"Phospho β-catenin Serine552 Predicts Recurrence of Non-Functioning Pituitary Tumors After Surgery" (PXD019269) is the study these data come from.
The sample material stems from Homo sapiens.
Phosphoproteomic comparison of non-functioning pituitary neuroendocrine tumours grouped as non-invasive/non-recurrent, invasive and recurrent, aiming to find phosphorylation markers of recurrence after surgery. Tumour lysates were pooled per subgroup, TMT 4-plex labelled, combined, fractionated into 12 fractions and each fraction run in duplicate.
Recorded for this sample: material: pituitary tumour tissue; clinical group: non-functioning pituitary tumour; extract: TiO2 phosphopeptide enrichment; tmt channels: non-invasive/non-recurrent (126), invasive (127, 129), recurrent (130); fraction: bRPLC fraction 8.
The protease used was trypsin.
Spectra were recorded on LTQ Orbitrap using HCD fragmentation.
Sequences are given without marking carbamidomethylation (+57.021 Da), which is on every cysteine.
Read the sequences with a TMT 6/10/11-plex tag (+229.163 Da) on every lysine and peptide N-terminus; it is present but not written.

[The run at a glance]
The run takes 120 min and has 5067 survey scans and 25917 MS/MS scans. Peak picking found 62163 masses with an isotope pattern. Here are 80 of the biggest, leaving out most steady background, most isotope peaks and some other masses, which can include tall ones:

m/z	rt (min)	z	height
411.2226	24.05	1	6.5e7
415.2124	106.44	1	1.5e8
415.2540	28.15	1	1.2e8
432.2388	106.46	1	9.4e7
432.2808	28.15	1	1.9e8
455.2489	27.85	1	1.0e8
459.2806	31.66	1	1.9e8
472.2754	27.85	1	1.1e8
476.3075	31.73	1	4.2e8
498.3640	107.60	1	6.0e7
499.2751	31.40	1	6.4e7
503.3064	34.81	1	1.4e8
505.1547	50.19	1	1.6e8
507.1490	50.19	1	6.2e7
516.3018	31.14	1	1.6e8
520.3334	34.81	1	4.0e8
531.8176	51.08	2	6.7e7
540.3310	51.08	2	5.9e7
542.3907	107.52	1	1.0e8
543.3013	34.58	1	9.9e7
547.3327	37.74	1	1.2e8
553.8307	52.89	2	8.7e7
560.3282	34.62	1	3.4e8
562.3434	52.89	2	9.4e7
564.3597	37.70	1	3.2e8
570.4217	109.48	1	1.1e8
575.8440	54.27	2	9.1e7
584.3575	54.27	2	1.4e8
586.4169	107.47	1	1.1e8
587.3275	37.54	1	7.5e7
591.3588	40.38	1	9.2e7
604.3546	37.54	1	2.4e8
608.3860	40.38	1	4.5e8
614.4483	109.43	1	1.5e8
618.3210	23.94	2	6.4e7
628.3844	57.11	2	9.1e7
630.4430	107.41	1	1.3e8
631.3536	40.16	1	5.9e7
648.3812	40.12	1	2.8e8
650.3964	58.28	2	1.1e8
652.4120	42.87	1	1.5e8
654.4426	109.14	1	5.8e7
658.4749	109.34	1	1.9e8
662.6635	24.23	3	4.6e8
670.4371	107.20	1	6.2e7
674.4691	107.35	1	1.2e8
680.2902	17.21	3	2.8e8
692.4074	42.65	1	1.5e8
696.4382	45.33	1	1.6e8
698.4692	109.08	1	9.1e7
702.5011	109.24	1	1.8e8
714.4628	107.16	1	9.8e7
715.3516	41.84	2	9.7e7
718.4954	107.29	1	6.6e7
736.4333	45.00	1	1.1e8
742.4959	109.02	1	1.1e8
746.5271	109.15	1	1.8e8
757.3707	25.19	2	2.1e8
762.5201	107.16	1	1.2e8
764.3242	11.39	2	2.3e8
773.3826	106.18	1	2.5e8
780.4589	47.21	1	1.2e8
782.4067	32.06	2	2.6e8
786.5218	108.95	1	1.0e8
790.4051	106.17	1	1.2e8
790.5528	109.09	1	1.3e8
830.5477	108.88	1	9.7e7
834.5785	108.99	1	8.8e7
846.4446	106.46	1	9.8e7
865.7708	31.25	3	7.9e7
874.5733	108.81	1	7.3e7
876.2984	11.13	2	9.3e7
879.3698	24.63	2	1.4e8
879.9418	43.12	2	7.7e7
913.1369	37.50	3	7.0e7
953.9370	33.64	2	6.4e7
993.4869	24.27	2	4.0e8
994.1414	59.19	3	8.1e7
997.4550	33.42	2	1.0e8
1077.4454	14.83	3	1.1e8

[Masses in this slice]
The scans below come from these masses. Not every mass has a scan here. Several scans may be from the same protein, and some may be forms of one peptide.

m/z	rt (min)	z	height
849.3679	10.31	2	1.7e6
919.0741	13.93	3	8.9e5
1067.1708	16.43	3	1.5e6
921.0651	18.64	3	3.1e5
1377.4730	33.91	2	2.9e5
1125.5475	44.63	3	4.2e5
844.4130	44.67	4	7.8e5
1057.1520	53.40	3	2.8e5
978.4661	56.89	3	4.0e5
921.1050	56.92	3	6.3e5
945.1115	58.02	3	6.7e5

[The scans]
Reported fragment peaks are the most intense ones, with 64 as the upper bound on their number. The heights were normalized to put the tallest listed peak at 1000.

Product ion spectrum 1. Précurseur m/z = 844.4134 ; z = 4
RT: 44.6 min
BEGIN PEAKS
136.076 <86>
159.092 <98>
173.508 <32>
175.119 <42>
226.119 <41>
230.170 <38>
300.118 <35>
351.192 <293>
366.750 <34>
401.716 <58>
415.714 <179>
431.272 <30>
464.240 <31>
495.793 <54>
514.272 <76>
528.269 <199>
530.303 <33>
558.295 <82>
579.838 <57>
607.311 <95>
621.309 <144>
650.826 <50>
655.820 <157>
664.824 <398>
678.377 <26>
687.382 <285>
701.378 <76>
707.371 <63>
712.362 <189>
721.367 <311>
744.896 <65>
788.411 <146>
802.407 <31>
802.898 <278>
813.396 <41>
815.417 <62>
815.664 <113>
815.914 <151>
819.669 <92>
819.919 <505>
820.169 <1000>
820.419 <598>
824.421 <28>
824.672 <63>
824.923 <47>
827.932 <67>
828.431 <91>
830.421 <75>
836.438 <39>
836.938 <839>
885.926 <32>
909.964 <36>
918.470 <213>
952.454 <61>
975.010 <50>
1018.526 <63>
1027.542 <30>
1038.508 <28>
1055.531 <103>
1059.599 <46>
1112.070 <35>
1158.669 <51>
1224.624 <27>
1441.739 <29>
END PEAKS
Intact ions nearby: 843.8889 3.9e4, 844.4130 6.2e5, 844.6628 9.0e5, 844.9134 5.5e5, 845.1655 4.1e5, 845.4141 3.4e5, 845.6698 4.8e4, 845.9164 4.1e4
Peaks accounted for: 175.12 y1 +R | 366.75 y4 2+ +VKT | 431.27 y5 2+ +E | 495.79 y6 2+ +E | 885.93 y13 2+ | 701.38 b4 | 351.19 b4 2+ | 830.42 b5 +E | 415.71 b5 2+ | 464.24 b6 2+ +P | 1055.53 b7 +Q | 528.27 b7 2+ | 621.31 b8 2+ +W | 664.82 b9 2+ +S | 1441.74 b10 +L | 721.37 b10 2+ | 802.90 b11 2+ +Y | 952.45 b14 2+ +PSD | 1059.60 y7-H3PO4 | 530.30 y7-H3PO4 2+ | 1158.67 y8-H3PO4 | 579.84 y8-H3PO4 2+ | 687.38 y10-H3PO4 2+ | 744.90 y11-H3PO4 2+ | 788.41 y12-H3PO4 2+ | 836.94 y13-H3PO4 2+ | 918.47 y14-H3PO4 2+ | 975.01 y15-H3PO4 2+ | 1018.53 y16-H3PO4 2+ | 813.40 b5-NH3 | 1038.51 b7-NH3 | 655.82 b9-H2O 2+ | 712.36 b10-H2O 2+ | 1027.54 a7 | 819.92 precursor-H3PO4 4+ | 226.12 PQ internal | 300.12 PSD internal | 136.08 imm(Y) | 159.09 imm(W) | 230.17 cleaved tag | 820.17 precursor-H3PO4 4+ M+1 | 820.42 precursor-H3PO4 4+ M+2
Likeliest peptide: ERADEPQWSLYPSDSQVS[Phospho]EEVKTR
Estimated confidence: 98%
Alternatives: none
Protein: Secretogranin-1 (CHGB, P05060)

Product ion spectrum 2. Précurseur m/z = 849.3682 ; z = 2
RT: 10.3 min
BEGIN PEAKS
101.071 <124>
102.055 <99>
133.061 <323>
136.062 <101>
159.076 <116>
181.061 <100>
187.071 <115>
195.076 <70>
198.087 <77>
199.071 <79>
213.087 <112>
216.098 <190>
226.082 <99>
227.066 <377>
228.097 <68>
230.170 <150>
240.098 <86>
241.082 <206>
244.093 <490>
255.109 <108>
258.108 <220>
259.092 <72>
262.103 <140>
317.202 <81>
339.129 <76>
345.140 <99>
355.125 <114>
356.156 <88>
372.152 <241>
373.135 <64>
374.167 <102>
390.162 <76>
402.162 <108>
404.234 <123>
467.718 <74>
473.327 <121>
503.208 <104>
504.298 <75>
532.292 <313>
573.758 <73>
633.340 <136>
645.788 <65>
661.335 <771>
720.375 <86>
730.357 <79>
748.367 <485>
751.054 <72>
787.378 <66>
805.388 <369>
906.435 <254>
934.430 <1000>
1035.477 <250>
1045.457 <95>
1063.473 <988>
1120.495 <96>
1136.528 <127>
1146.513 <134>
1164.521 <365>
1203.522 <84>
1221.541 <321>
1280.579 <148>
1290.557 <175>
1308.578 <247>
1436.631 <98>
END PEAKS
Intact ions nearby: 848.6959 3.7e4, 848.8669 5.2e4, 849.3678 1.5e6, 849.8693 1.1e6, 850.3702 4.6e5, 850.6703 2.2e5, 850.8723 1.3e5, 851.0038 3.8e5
Peaks accounted for: 133.06 y1 +N | 262.10 y2 +E | 390.16 y3 +Q | 317.20 b1 +S | 404.23 b2 +S | 532.29 b3 +Q | 661.34 b4 +E | 748.37 b5 +S | 805.39 b6 +G | 934.43 b7 +E | 1063.47 b8 +E | 1164.52 b9 +T | 1221.54 b10 +G | 1308.58 b11 +S | 1436.63 b12 +Q | 244.09 y2-H2O | 372.15 y3-H2O | 373.14 y3-NH3 | 730.36 b5-H2O | 787.38 b6-H2O | 1045.46 b8-H2O | 1146.51 b9-H2O | 1203.52 b10-H2O | 1290.56 b11-H2O | 504.30 a3 | 633.34 a4 | 720.38 a5 | 906.44 a7 | 1035.48 a8 | 1136.53 a9 | 1280.58 a11 | 159.08 TG internal | 187.07 GE internal | 198.09 SQ-H2O internal | 216.10 SQ internal | 240.10 QE-H2O internal | 241.08 EE-H2O internal | 258.11 QE internal | 259.09 EE internal | 345.14 SQE internal | 374.17 TGSQ internal | 402.16 QESG internal | 101.07 imm(Q) | 102.06 imm(E) | 230.17 cleaved tag
Likeliest peptide: SSQESGEETGSQEN
Estimated confidence: 99%
Alternatives: none
Protein: Secretogranin-1 (CHGB, P05060)

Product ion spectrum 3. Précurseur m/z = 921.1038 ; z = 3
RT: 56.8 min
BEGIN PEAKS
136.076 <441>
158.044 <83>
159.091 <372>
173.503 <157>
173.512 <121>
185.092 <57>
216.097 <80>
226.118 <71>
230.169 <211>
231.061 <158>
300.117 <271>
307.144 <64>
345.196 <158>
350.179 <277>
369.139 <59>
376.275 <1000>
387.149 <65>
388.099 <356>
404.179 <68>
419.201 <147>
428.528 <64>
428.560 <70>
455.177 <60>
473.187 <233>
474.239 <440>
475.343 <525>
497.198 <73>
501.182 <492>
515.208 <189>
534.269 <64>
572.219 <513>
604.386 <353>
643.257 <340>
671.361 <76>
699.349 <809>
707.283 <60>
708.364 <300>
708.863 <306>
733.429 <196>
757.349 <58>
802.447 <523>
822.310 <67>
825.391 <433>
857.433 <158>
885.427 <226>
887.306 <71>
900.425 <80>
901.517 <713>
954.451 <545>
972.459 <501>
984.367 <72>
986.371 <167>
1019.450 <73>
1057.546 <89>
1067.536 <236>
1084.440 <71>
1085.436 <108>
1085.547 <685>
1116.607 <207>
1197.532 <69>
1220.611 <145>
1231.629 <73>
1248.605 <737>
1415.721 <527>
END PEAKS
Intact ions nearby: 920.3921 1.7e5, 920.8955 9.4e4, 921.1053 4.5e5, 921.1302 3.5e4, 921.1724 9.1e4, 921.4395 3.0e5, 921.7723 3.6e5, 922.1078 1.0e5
Peaks accounted for: 376.28 y1 +K | 475.34 y2 +V | 604.39 y3 +E | 733.43 y4 +E | 900.43 y5 +S[Phospho] | 757.35 y11 2+ | 345.20 b1 +D | 474.24 b2 +E | 699.35 b4 +PQ | 885.43 b5 +W | 972.46 b6 +S | 1085.55 b7 +L | 1248.61 b8 +Y | 802.45 y5-H3PO4 | 901.52 y6-H3PO4 | 1116.61 y8-H3PO4 | 1231.63 y9-H3PO4 | 1415.72 y11-H3PO4 | 708.36 y11-H3PO4 2+ | 954.45 b6-H2O | 1067.54 b7-H2O | 857.43 a5 | 1057.55 a7 | 1220.61 a8 | 185.09 PS internal | 216.10 SQ internal | 226.12 PQ internal | 300.12 PSD internal | 387.15 PSDS internal | 515.21 PSDSQ internal | 136.08 imm(Y) | 159.09 imm(W) | 230.17 cleaved tag | 708.86 y11-H3PO4 2+ M+1
Likeliest peptide: DEPQWSLYPSDSQVS[Phospho]EEVK
Estimated confidence: 99%
Alternatives: none
Protein: Secretogranin-1 (CHGB, P05060)

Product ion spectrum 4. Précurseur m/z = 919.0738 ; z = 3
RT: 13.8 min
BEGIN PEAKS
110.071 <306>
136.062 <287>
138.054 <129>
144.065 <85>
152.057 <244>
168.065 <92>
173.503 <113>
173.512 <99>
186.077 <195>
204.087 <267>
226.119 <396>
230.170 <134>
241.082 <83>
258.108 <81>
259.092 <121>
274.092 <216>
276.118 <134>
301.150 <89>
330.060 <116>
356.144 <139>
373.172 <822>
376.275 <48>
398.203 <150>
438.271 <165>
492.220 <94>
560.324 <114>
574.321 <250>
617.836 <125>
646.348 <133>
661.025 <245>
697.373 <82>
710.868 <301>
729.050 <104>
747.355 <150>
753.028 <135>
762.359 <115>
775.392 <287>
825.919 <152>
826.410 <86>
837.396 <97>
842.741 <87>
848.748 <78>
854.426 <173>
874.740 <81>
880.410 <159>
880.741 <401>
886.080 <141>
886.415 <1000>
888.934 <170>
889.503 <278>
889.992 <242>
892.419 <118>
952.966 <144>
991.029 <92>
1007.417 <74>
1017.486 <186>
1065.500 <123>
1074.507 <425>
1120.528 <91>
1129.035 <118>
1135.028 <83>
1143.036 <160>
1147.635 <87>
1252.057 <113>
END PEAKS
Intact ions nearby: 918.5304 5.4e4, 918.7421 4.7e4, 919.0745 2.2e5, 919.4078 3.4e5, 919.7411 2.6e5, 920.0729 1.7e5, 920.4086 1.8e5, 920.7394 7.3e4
Peaks accounted for: 276.12 y2 +QE | 373.17 y3 +P | 1147.64 b6 | 574.32 b6 2+ | 617.84 b7 2+ +S | 646.35 b8 2+ +G | 710.87 b9 2+ +E | 775.39 b10 2+ +E | 825.92 b11 2+ +T | 854.43 b12 2+ +G | 258.11 y2-H2O | 259.09 y2-NH3 | 356.14 y3-NH3 | 492.22 y4-H2O | 1007.42 y9-H3PO4 | 888.93 b13-H3PO4 2+ | 952.97 b14-H3PO4 2+ | 1017.49 b15-H3PO4 2+ | 1074.51 b16-H3PO4 2+ | 1143.04 b17-H3PO4 2+ | 886.42 precursor-H3PO4 3+ | 226.12 PQ internal | 110.07 imm(H) | 230.17 cleaved tag
Likeliest peptide: EKSSQESGEETGS[Phospho]QENHPQE
Estimated confidence: 98%
Alternatives: none
Protein: Secretogranin-1 (CHGB, P05060)

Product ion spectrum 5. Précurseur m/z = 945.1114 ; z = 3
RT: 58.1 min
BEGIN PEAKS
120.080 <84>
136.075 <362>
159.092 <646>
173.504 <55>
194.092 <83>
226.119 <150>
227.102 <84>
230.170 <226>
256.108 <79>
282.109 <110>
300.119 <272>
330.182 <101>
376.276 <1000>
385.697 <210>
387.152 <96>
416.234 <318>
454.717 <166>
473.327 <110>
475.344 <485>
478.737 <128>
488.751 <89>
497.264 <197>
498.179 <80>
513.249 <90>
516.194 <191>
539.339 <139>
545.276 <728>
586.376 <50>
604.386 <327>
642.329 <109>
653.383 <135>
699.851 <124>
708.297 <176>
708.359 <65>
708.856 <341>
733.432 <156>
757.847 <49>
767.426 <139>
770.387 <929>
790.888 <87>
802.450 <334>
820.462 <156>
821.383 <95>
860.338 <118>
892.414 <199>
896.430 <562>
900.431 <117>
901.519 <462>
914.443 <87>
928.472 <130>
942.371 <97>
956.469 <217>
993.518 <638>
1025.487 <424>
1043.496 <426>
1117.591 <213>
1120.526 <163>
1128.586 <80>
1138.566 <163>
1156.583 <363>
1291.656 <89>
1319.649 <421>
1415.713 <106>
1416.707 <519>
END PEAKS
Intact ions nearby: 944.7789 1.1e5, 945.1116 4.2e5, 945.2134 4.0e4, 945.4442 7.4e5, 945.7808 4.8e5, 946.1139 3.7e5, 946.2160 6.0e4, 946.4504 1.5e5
Relative to scan 3, the neutral mass is about 72.02 Da heavier. Recurring here: scan 3's y1, y2, y3 and y4.
Peaks accounted for: 376.28 y1 +K | 475.34 y2 +V | 604.39 y3 +E | 733.43 y4 +E | 820.46 y5 +S | 757.85 y11 2+ | 416.23 b2 +AD | 545.28 b3 +E | 642.33 b4 +P | 770.39 b5 +Q | 956.47 b6 +W | 1043.50 b7 +S | 1156.58 b8 +L | 1319.65 b9 +Y | 1416.71 b10 +P | 586.38 y3-H2O | 802.45 y5-H2O | 901.52 y6-H2O | 1117.59 y8-H3PO4 | 708.86 y11-H3PO4 2+ | 1025.49 b7-H2O | 1138.57 b8-H2O | 928.47 a6 | 1128.59 a8 | 1291.66 a9 | 226.12 PQ internal | 227.10 EP internal | 282.11 PSD-H2O internal | 300.12 PSD internal | 136.08 imm(Y) | 159.09 imm(W) | 230.17 cleaved tag
Likeliest peptide: ADEPQWSLYPSDS[Phospho]Q[Deamidated]VSEEVK
Estimated confidence: 75%
Alternatives: ADEPQWSLYPSDSQVS[Phospho]EEVK as its M+1 isotope (confidence 10%)
Protein: Secretogranin-1 (CHGB, P05060)

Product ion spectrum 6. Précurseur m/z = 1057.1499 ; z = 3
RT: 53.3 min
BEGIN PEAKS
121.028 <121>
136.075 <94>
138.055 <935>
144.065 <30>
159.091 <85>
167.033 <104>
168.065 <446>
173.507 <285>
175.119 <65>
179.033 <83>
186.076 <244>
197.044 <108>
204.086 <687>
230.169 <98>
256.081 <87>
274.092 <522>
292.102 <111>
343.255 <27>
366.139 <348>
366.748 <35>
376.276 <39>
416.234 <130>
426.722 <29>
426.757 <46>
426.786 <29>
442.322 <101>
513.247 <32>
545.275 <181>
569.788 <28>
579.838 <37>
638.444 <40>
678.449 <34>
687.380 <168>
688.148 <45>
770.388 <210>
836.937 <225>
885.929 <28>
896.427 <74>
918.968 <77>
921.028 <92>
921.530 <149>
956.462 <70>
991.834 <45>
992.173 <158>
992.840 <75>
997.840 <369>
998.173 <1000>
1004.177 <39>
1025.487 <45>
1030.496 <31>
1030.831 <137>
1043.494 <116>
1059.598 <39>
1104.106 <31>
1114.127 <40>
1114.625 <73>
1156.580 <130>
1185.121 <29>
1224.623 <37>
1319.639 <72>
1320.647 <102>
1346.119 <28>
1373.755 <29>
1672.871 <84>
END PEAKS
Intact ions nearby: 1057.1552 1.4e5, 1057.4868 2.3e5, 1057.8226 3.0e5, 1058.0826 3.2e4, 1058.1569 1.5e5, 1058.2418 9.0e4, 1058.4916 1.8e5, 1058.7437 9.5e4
Against scan 1, this peptide measures about 205.20 Da lighter. Shared peaks include scan 1's y1, y4 2+ and y13 2+.
Peaks accounted for: 175.12 y1 +R | 366.75 y4 2+ +VKT | 885.93 y13 2+ | 416.23 b2 +AD | 545.28 b3 +E | 770.39 b5 +PQ | 956.46 b6 +W | 1043.49 b7 +S | 1156.58 b8 +L | 1059.60 y7-H3PO4 | 579.84 y8-H3PO4 2+ | 1373.76 y10-H3PO4 | 687.38 y10-H3PO4 2+ | 1672.87 y13-H3PO4 | 836.94 y13-H3PO4 2+ | 1025.49 b7-H2O | 136.08 imm(Y) | 159.09 imm(W) | 230.17 cleaved tag
Likeliest peptide: ADEPQWSLY[Phospho]PSDSQVS[Phospho]EEVKTR
Estimated confidence: 55%
Alternatives: ADEPQWS[Phospho]LYPSDSQVS[Phospho]EEVKTR (confidence 10%); ADEPQWSLY[Phospho]PSDSQVSEEVKT[Phospho]R (confidence 10%)
The peaks do not settle the modification site.
Protein: Secretogranin-1 (CHGB, P05060), if the peptide is right

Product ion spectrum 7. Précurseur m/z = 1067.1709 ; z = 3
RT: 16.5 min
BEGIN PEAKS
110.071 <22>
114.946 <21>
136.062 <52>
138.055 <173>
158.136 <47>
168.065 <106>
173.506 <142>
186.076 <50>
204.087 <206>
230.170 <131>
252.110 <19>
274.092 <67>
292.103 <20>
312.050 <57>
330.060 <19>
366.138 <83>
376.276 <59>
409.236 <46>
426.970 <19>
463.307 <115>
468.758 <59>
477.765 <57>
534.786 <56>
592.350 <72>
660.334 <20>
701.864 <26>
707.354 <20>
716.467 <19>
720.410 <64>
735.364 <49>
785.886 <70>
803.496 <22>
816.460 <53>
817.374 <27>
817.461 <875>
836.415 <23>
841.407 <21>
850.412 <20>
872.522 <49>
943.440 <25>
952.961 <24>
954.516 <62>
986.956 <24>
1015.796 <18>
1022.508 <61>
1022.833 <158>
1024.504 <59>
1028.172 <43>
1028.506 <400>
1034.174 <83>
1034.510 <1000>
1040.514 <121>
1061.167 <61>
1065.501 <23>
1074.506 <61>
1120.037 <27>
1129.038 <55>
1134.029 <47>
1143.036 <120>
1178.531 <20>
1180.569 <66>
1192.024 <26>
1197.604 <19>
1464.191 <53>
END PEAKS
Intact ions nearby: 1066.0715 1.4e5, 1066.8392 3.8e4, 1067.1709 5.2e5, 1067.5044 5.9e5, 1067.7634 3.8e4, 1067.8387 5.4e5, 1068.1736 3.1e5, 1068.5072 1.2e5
Peaks accounted for: 376.28 y1 +K | 463.31 y2 +S | 592.35 y3 +E | 720.41 y4 +Q | 817.46 y5 +P | 409.24 y5 2+ | 954.52 y6 +H | 477.77 y6 2+ | 534.79 y7 2+ +N | 1197.60 y8 +E | 735.36 y11 2+ +GSQ | 785.89 y12 2+ +T | 850.41 y13 2+ +E | 943.44 y15 2+ +GE | 986.96 y16 2+ +S | 716.47 b2 +EK | 803.50 b3 +S | 1192.02 b17 2+ | 468.76 y6-H2O 2+ | 1180.57 y8-NH3 | 841.41 y13-H2O 2+ | 872.52 b4-H3PO4 | 701.86 b9-H3PO4 2+ | 952.96 b14-H3PO4 2+ | 1074.51 b16-H3PO4 2+ | 1143.04 b17-H3PO4 2+ | 1034.51 precursor-H3PO4 3+ | 1061.17 precursor-H2O 3+ | 252.11 NH internal | 110.07 imm(H) | 230.17 cleaved tag
Likeliest peptide: EKSS[Phospho]QESGEETGSQENHPQESK
Estimated confidence: 80%
Alternatives: EKS[Phospho]SQESGEETGSQENHPQESK (confidence 10%)
The peaks do not settle the modification site.
Protein: Secretogranin-1 (CHGB, P05060)

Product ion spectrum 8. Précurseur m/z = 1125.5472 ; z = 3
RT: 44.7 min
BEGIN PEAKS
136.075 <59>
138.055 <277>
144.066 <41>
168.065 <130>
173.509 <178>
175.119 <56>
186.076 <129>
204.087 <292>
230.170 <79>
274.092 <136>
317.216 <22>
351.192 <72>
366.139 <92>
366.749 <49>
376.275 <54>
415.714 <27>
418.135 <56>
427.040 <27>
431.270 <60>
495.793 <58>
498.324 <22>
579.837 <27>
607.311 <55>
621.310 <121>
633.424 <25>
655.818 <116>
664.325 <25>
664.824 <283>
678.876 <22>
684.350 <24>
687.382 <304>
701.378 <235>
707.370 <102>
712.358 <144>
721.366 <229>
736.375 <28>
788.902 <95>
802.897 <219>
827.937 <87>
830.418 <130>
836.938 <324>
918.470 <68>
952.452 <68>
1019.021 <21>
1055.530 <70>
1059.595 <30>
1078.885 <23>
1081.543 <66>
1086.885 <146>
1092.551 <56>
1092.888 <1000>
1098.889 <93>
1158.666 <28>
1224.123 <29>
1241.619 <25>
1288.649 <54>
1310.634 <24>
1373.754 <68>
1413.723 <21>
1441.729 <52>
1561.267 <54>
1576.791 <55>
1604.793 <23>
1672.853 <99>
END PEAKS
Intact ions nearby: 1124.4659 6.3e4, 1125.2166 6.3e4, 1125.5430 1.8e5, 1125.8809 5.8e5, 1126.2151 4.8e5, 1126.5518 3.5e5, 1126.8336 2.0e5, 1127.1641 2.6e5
The same neutral mass as scan 1, at another charge and at about the same time. Recurring here: scan 1's b10, b10 2+, b11 2+, b14 2+, y1, y4 2+, y5 2+ and y6 2+.
Peaks accounted for: 175.12 y1 +R | 633.42 y3 +KT | 317.22 y3 2+ | 366.75 y4 2+ +V | 431.27 y5 2+ +E | 495.79 y6 2+ +E | 736.38 y10 2+ | 701.38 b4 | 351.19 b4 2+ | 830.42 b5 +E | 415.71 b5 2+ | 1055.53 b7 +PQ | 1241.62 b8 +W | 621.31 b8 2+ | 664.82 b9 2+ +S | 1441.73 b10 +L | 721.37 b10 2+ | 1604.79 b11 +Y | 802.90 b11 2+ | 952.45 b14 2+ +PSD | 1059.60 y7-H3PO4 | 1158.67 y8-H3PO4 | 579.84 y8-H3PO4 2+ | 1373.75 y10-H3PO4 | 687.38 y10-H3PO4 2+ | 836.94 y13-H3PO4 2+ | 918.47 y14-H3PO4 2+ | 1224.12 y19-H3PO4 2+ | 1288.65 y20-H3PO4 2+ | 684.35 b4-NH3 | 1310.63 b9-H2O | 655.82 b9-H2O 2+ | 712.36 b10-H2O 2+ | 1413.72 a10 | 1576.79 a11 | 1092.89 precursor-H3PO4 3+ | 136.08 imm(Y) | 230.17 cleaved tag
Likeliest peptide: ERADEPQWSLYPSDSQVS[Phospho]EEVKTR
Estimated confidence: 98%
Alternatives: none
Protein: Secretogranin-1 (CHGB, P05060)

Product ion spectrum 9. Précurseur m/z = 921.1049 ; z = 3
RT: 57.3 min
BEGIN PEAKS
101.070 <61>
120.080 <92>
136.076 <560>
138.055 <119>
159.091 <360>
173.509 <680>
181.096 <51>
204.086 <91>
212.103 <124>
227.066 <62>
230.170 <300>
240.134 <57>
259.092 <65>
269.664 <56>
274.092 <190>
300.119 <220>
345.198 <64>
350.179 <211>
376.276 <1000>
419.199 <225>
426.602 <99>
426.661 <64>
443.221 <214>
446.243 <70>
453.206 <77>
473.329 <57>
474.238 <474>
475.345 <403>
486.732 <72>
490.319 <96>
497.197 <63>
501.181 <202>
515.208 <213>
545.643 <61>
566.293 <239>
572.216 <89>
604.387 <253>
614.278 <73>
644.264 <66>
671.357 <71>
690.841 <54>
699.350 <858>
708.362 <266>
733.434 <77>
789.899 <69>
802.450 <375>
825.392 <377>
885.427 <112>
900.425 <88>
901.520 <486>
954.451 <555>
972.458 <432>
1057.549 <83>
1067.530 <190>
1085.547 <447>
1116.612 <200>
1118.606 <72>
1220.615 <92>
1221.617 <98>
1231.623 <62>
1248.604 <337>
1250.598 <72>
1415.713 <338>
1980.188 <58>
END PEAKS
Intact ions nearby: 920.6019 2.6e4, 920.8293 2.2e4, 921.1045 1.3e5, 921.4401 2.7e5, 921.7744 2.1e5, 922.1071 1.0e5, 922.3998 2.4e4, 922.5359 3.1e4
Same precursor as scan 3. Shared peaks include that scan's b6, b7, b8, y1, y2, y3, y4 and y5.
Peaks accounted for: 376.28 y1 +K | 475.35 y2 +V | 604.39 y3 +E | 733.43 y4 +E | 900.43 y5 +S[Phospho] | 345.20 b1 +D | 474.24 b2 +E | 699.35 b4 +PQ | 885.43 b5 +W | 972.46 b6 +S | 1085.55 b7 +L | 1248.60 b8 +Y | 802.45 y5-H3PO4 | 901.52 y6-H3PO4 | 1116.61 y8-H3PO4 | 1231.62 y9-H3PO4 | 1415.71 y11-H3PO4 | 708.36 y11-H3PO4 2+ | 789.90 y12-H3PO4 2+ | 954.45 b6-H2O | 1067.53 b7-H2O | 446.24 a2 | 671.36 a4 | 1057.55 a7 | 1220.62 a8 | 259.09 EE internal | 300.12 PSD internal | 515.21 PSDSQ internal | 614.28 PSDSQV internal | 101.07 imm(Q) | 136.08 imm(Y) | 159.09 imm(W) | 230.17 cleaved tag | 1221.62 a8 M+1
Likeliest peptide: DEPQWSLYPSDSQVS[Phospho]EEVK
Estimated confidence: 99%
Alternatives: none
Protein: Secretogranin-1 (CHGB, P05060)

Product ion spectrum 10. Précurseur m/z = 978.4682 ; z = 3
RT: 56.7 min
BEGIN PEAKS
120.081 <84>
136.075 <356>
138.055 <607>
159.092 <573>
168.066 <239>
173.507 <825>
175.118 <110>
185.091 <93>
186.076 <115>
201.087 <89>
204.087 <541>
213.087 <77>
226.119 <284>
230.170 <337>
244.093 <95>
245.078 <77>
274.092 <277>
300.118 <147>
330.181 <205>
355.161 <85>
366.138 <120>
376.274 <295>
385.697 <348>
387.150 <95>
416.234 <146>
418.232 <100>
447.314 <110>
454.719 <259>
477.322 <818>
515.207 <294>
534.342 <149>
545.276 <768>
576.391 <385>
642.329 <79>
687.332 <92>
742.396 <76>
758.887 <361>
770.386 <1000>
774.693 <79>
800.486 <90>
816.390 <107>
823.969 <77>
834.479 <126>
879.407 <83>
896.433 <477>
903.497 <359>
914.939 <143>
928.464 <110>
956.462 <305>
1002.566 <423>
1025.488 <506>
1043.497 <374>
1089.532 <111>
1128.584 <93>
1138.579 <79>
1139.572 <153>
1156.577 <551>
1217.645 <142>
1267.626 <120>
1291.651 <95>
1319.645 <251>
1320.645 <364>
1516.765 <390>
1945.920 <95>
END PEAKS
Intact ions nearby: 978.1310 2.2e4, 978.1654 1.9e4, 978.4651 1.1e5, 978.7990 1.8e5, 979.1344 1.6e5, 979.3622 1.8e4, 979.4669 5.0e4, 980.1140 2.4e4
Peaks accounted for: 477.32 y2 +KT | 576.39 y3 +V | 834.48 y5 +EE | 416.23 b2 +AD | 545.28 b3 +E | 642.33 b4 +P | 770.39 b5 +Q | 956.46 b6 +W | 1043.50 b7 +S | 1156.58 b8 +L | 1319.65 b9 +Y | 903.50 y6-H3PO4 | 1002.57 y7-H3PO4 | 1217.65 y9-H3PO4 | 1516.77 y12-H3PO4 | 758.89 y12-H3PO4 2+ | 1025.49 b7-H2O | 1138.58 b8-H2O | 742.40 a5 | 1128.58 a8 | 1291.65 a9 | 185.09 PS internal | 226.12 PQ internal | 245.08 DE internal | 300.12 PSD internal | 355.16 EPQ internal | 387.15 PSDS internal | 515.21 PSDSQ internal | 136.08 imm(Y) | 159.09 imm(W) | 230.17 cleaved tag | 1320.65 b9 M+1
Likeliest peptide: ADEPQWSLYPSDSQVS[Phospho]EEVKT
Estimated confidence: 95%
Alternatives: none
Protein: Secretogranin-1 (CHGB, P05060)

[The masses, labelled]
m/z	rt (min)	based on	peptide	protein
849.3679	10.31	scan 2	SSQESGEETGSQEN	CHGB
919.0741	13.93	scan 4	EKSSQESGEETGS[Phospho]QENHPQE	CHGB
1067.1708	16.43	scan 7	EKSS[Phospho]QESGEETGSQENHPQESK (site uncertain)	CHGB
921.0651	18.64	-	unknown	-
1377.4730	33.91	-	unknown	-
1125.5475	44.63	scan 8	ERADEPQWSLYPSDSQVS[Phospho]EEVKTR	CHGB
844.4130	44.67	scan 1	ERADEPQWSLYPSDSQVS[Phospho]EEVKTR	CHGB
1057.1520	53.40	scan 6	ADEPQWSLY[Phospho]PSDSQVS[Phospho]EEVKTR (uncertain)	CHGB, if the peptide is right
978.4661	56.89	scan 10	ADEPQWSLYPSDSQVS[Phospho]EEVKT	CHGB
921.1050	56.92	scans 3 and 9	DEPQWSLYPSDSQVS[Phospho]EEVK	CHGB
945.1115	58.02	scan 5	ADEPQWSLYPSDS[Phospho]Q[Deamidated]VSEEVK (modification uncertain)	CHGB

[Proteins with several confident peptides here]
- Scans 1, 2, 3, 4, 5, 7, 8, 9 and 10: 7 peptides of Secretogranin-1 (CHGB, P05060). These scans cover residues 132-155 and 233-254 of its 677 residues. Scan 6 may belong here too.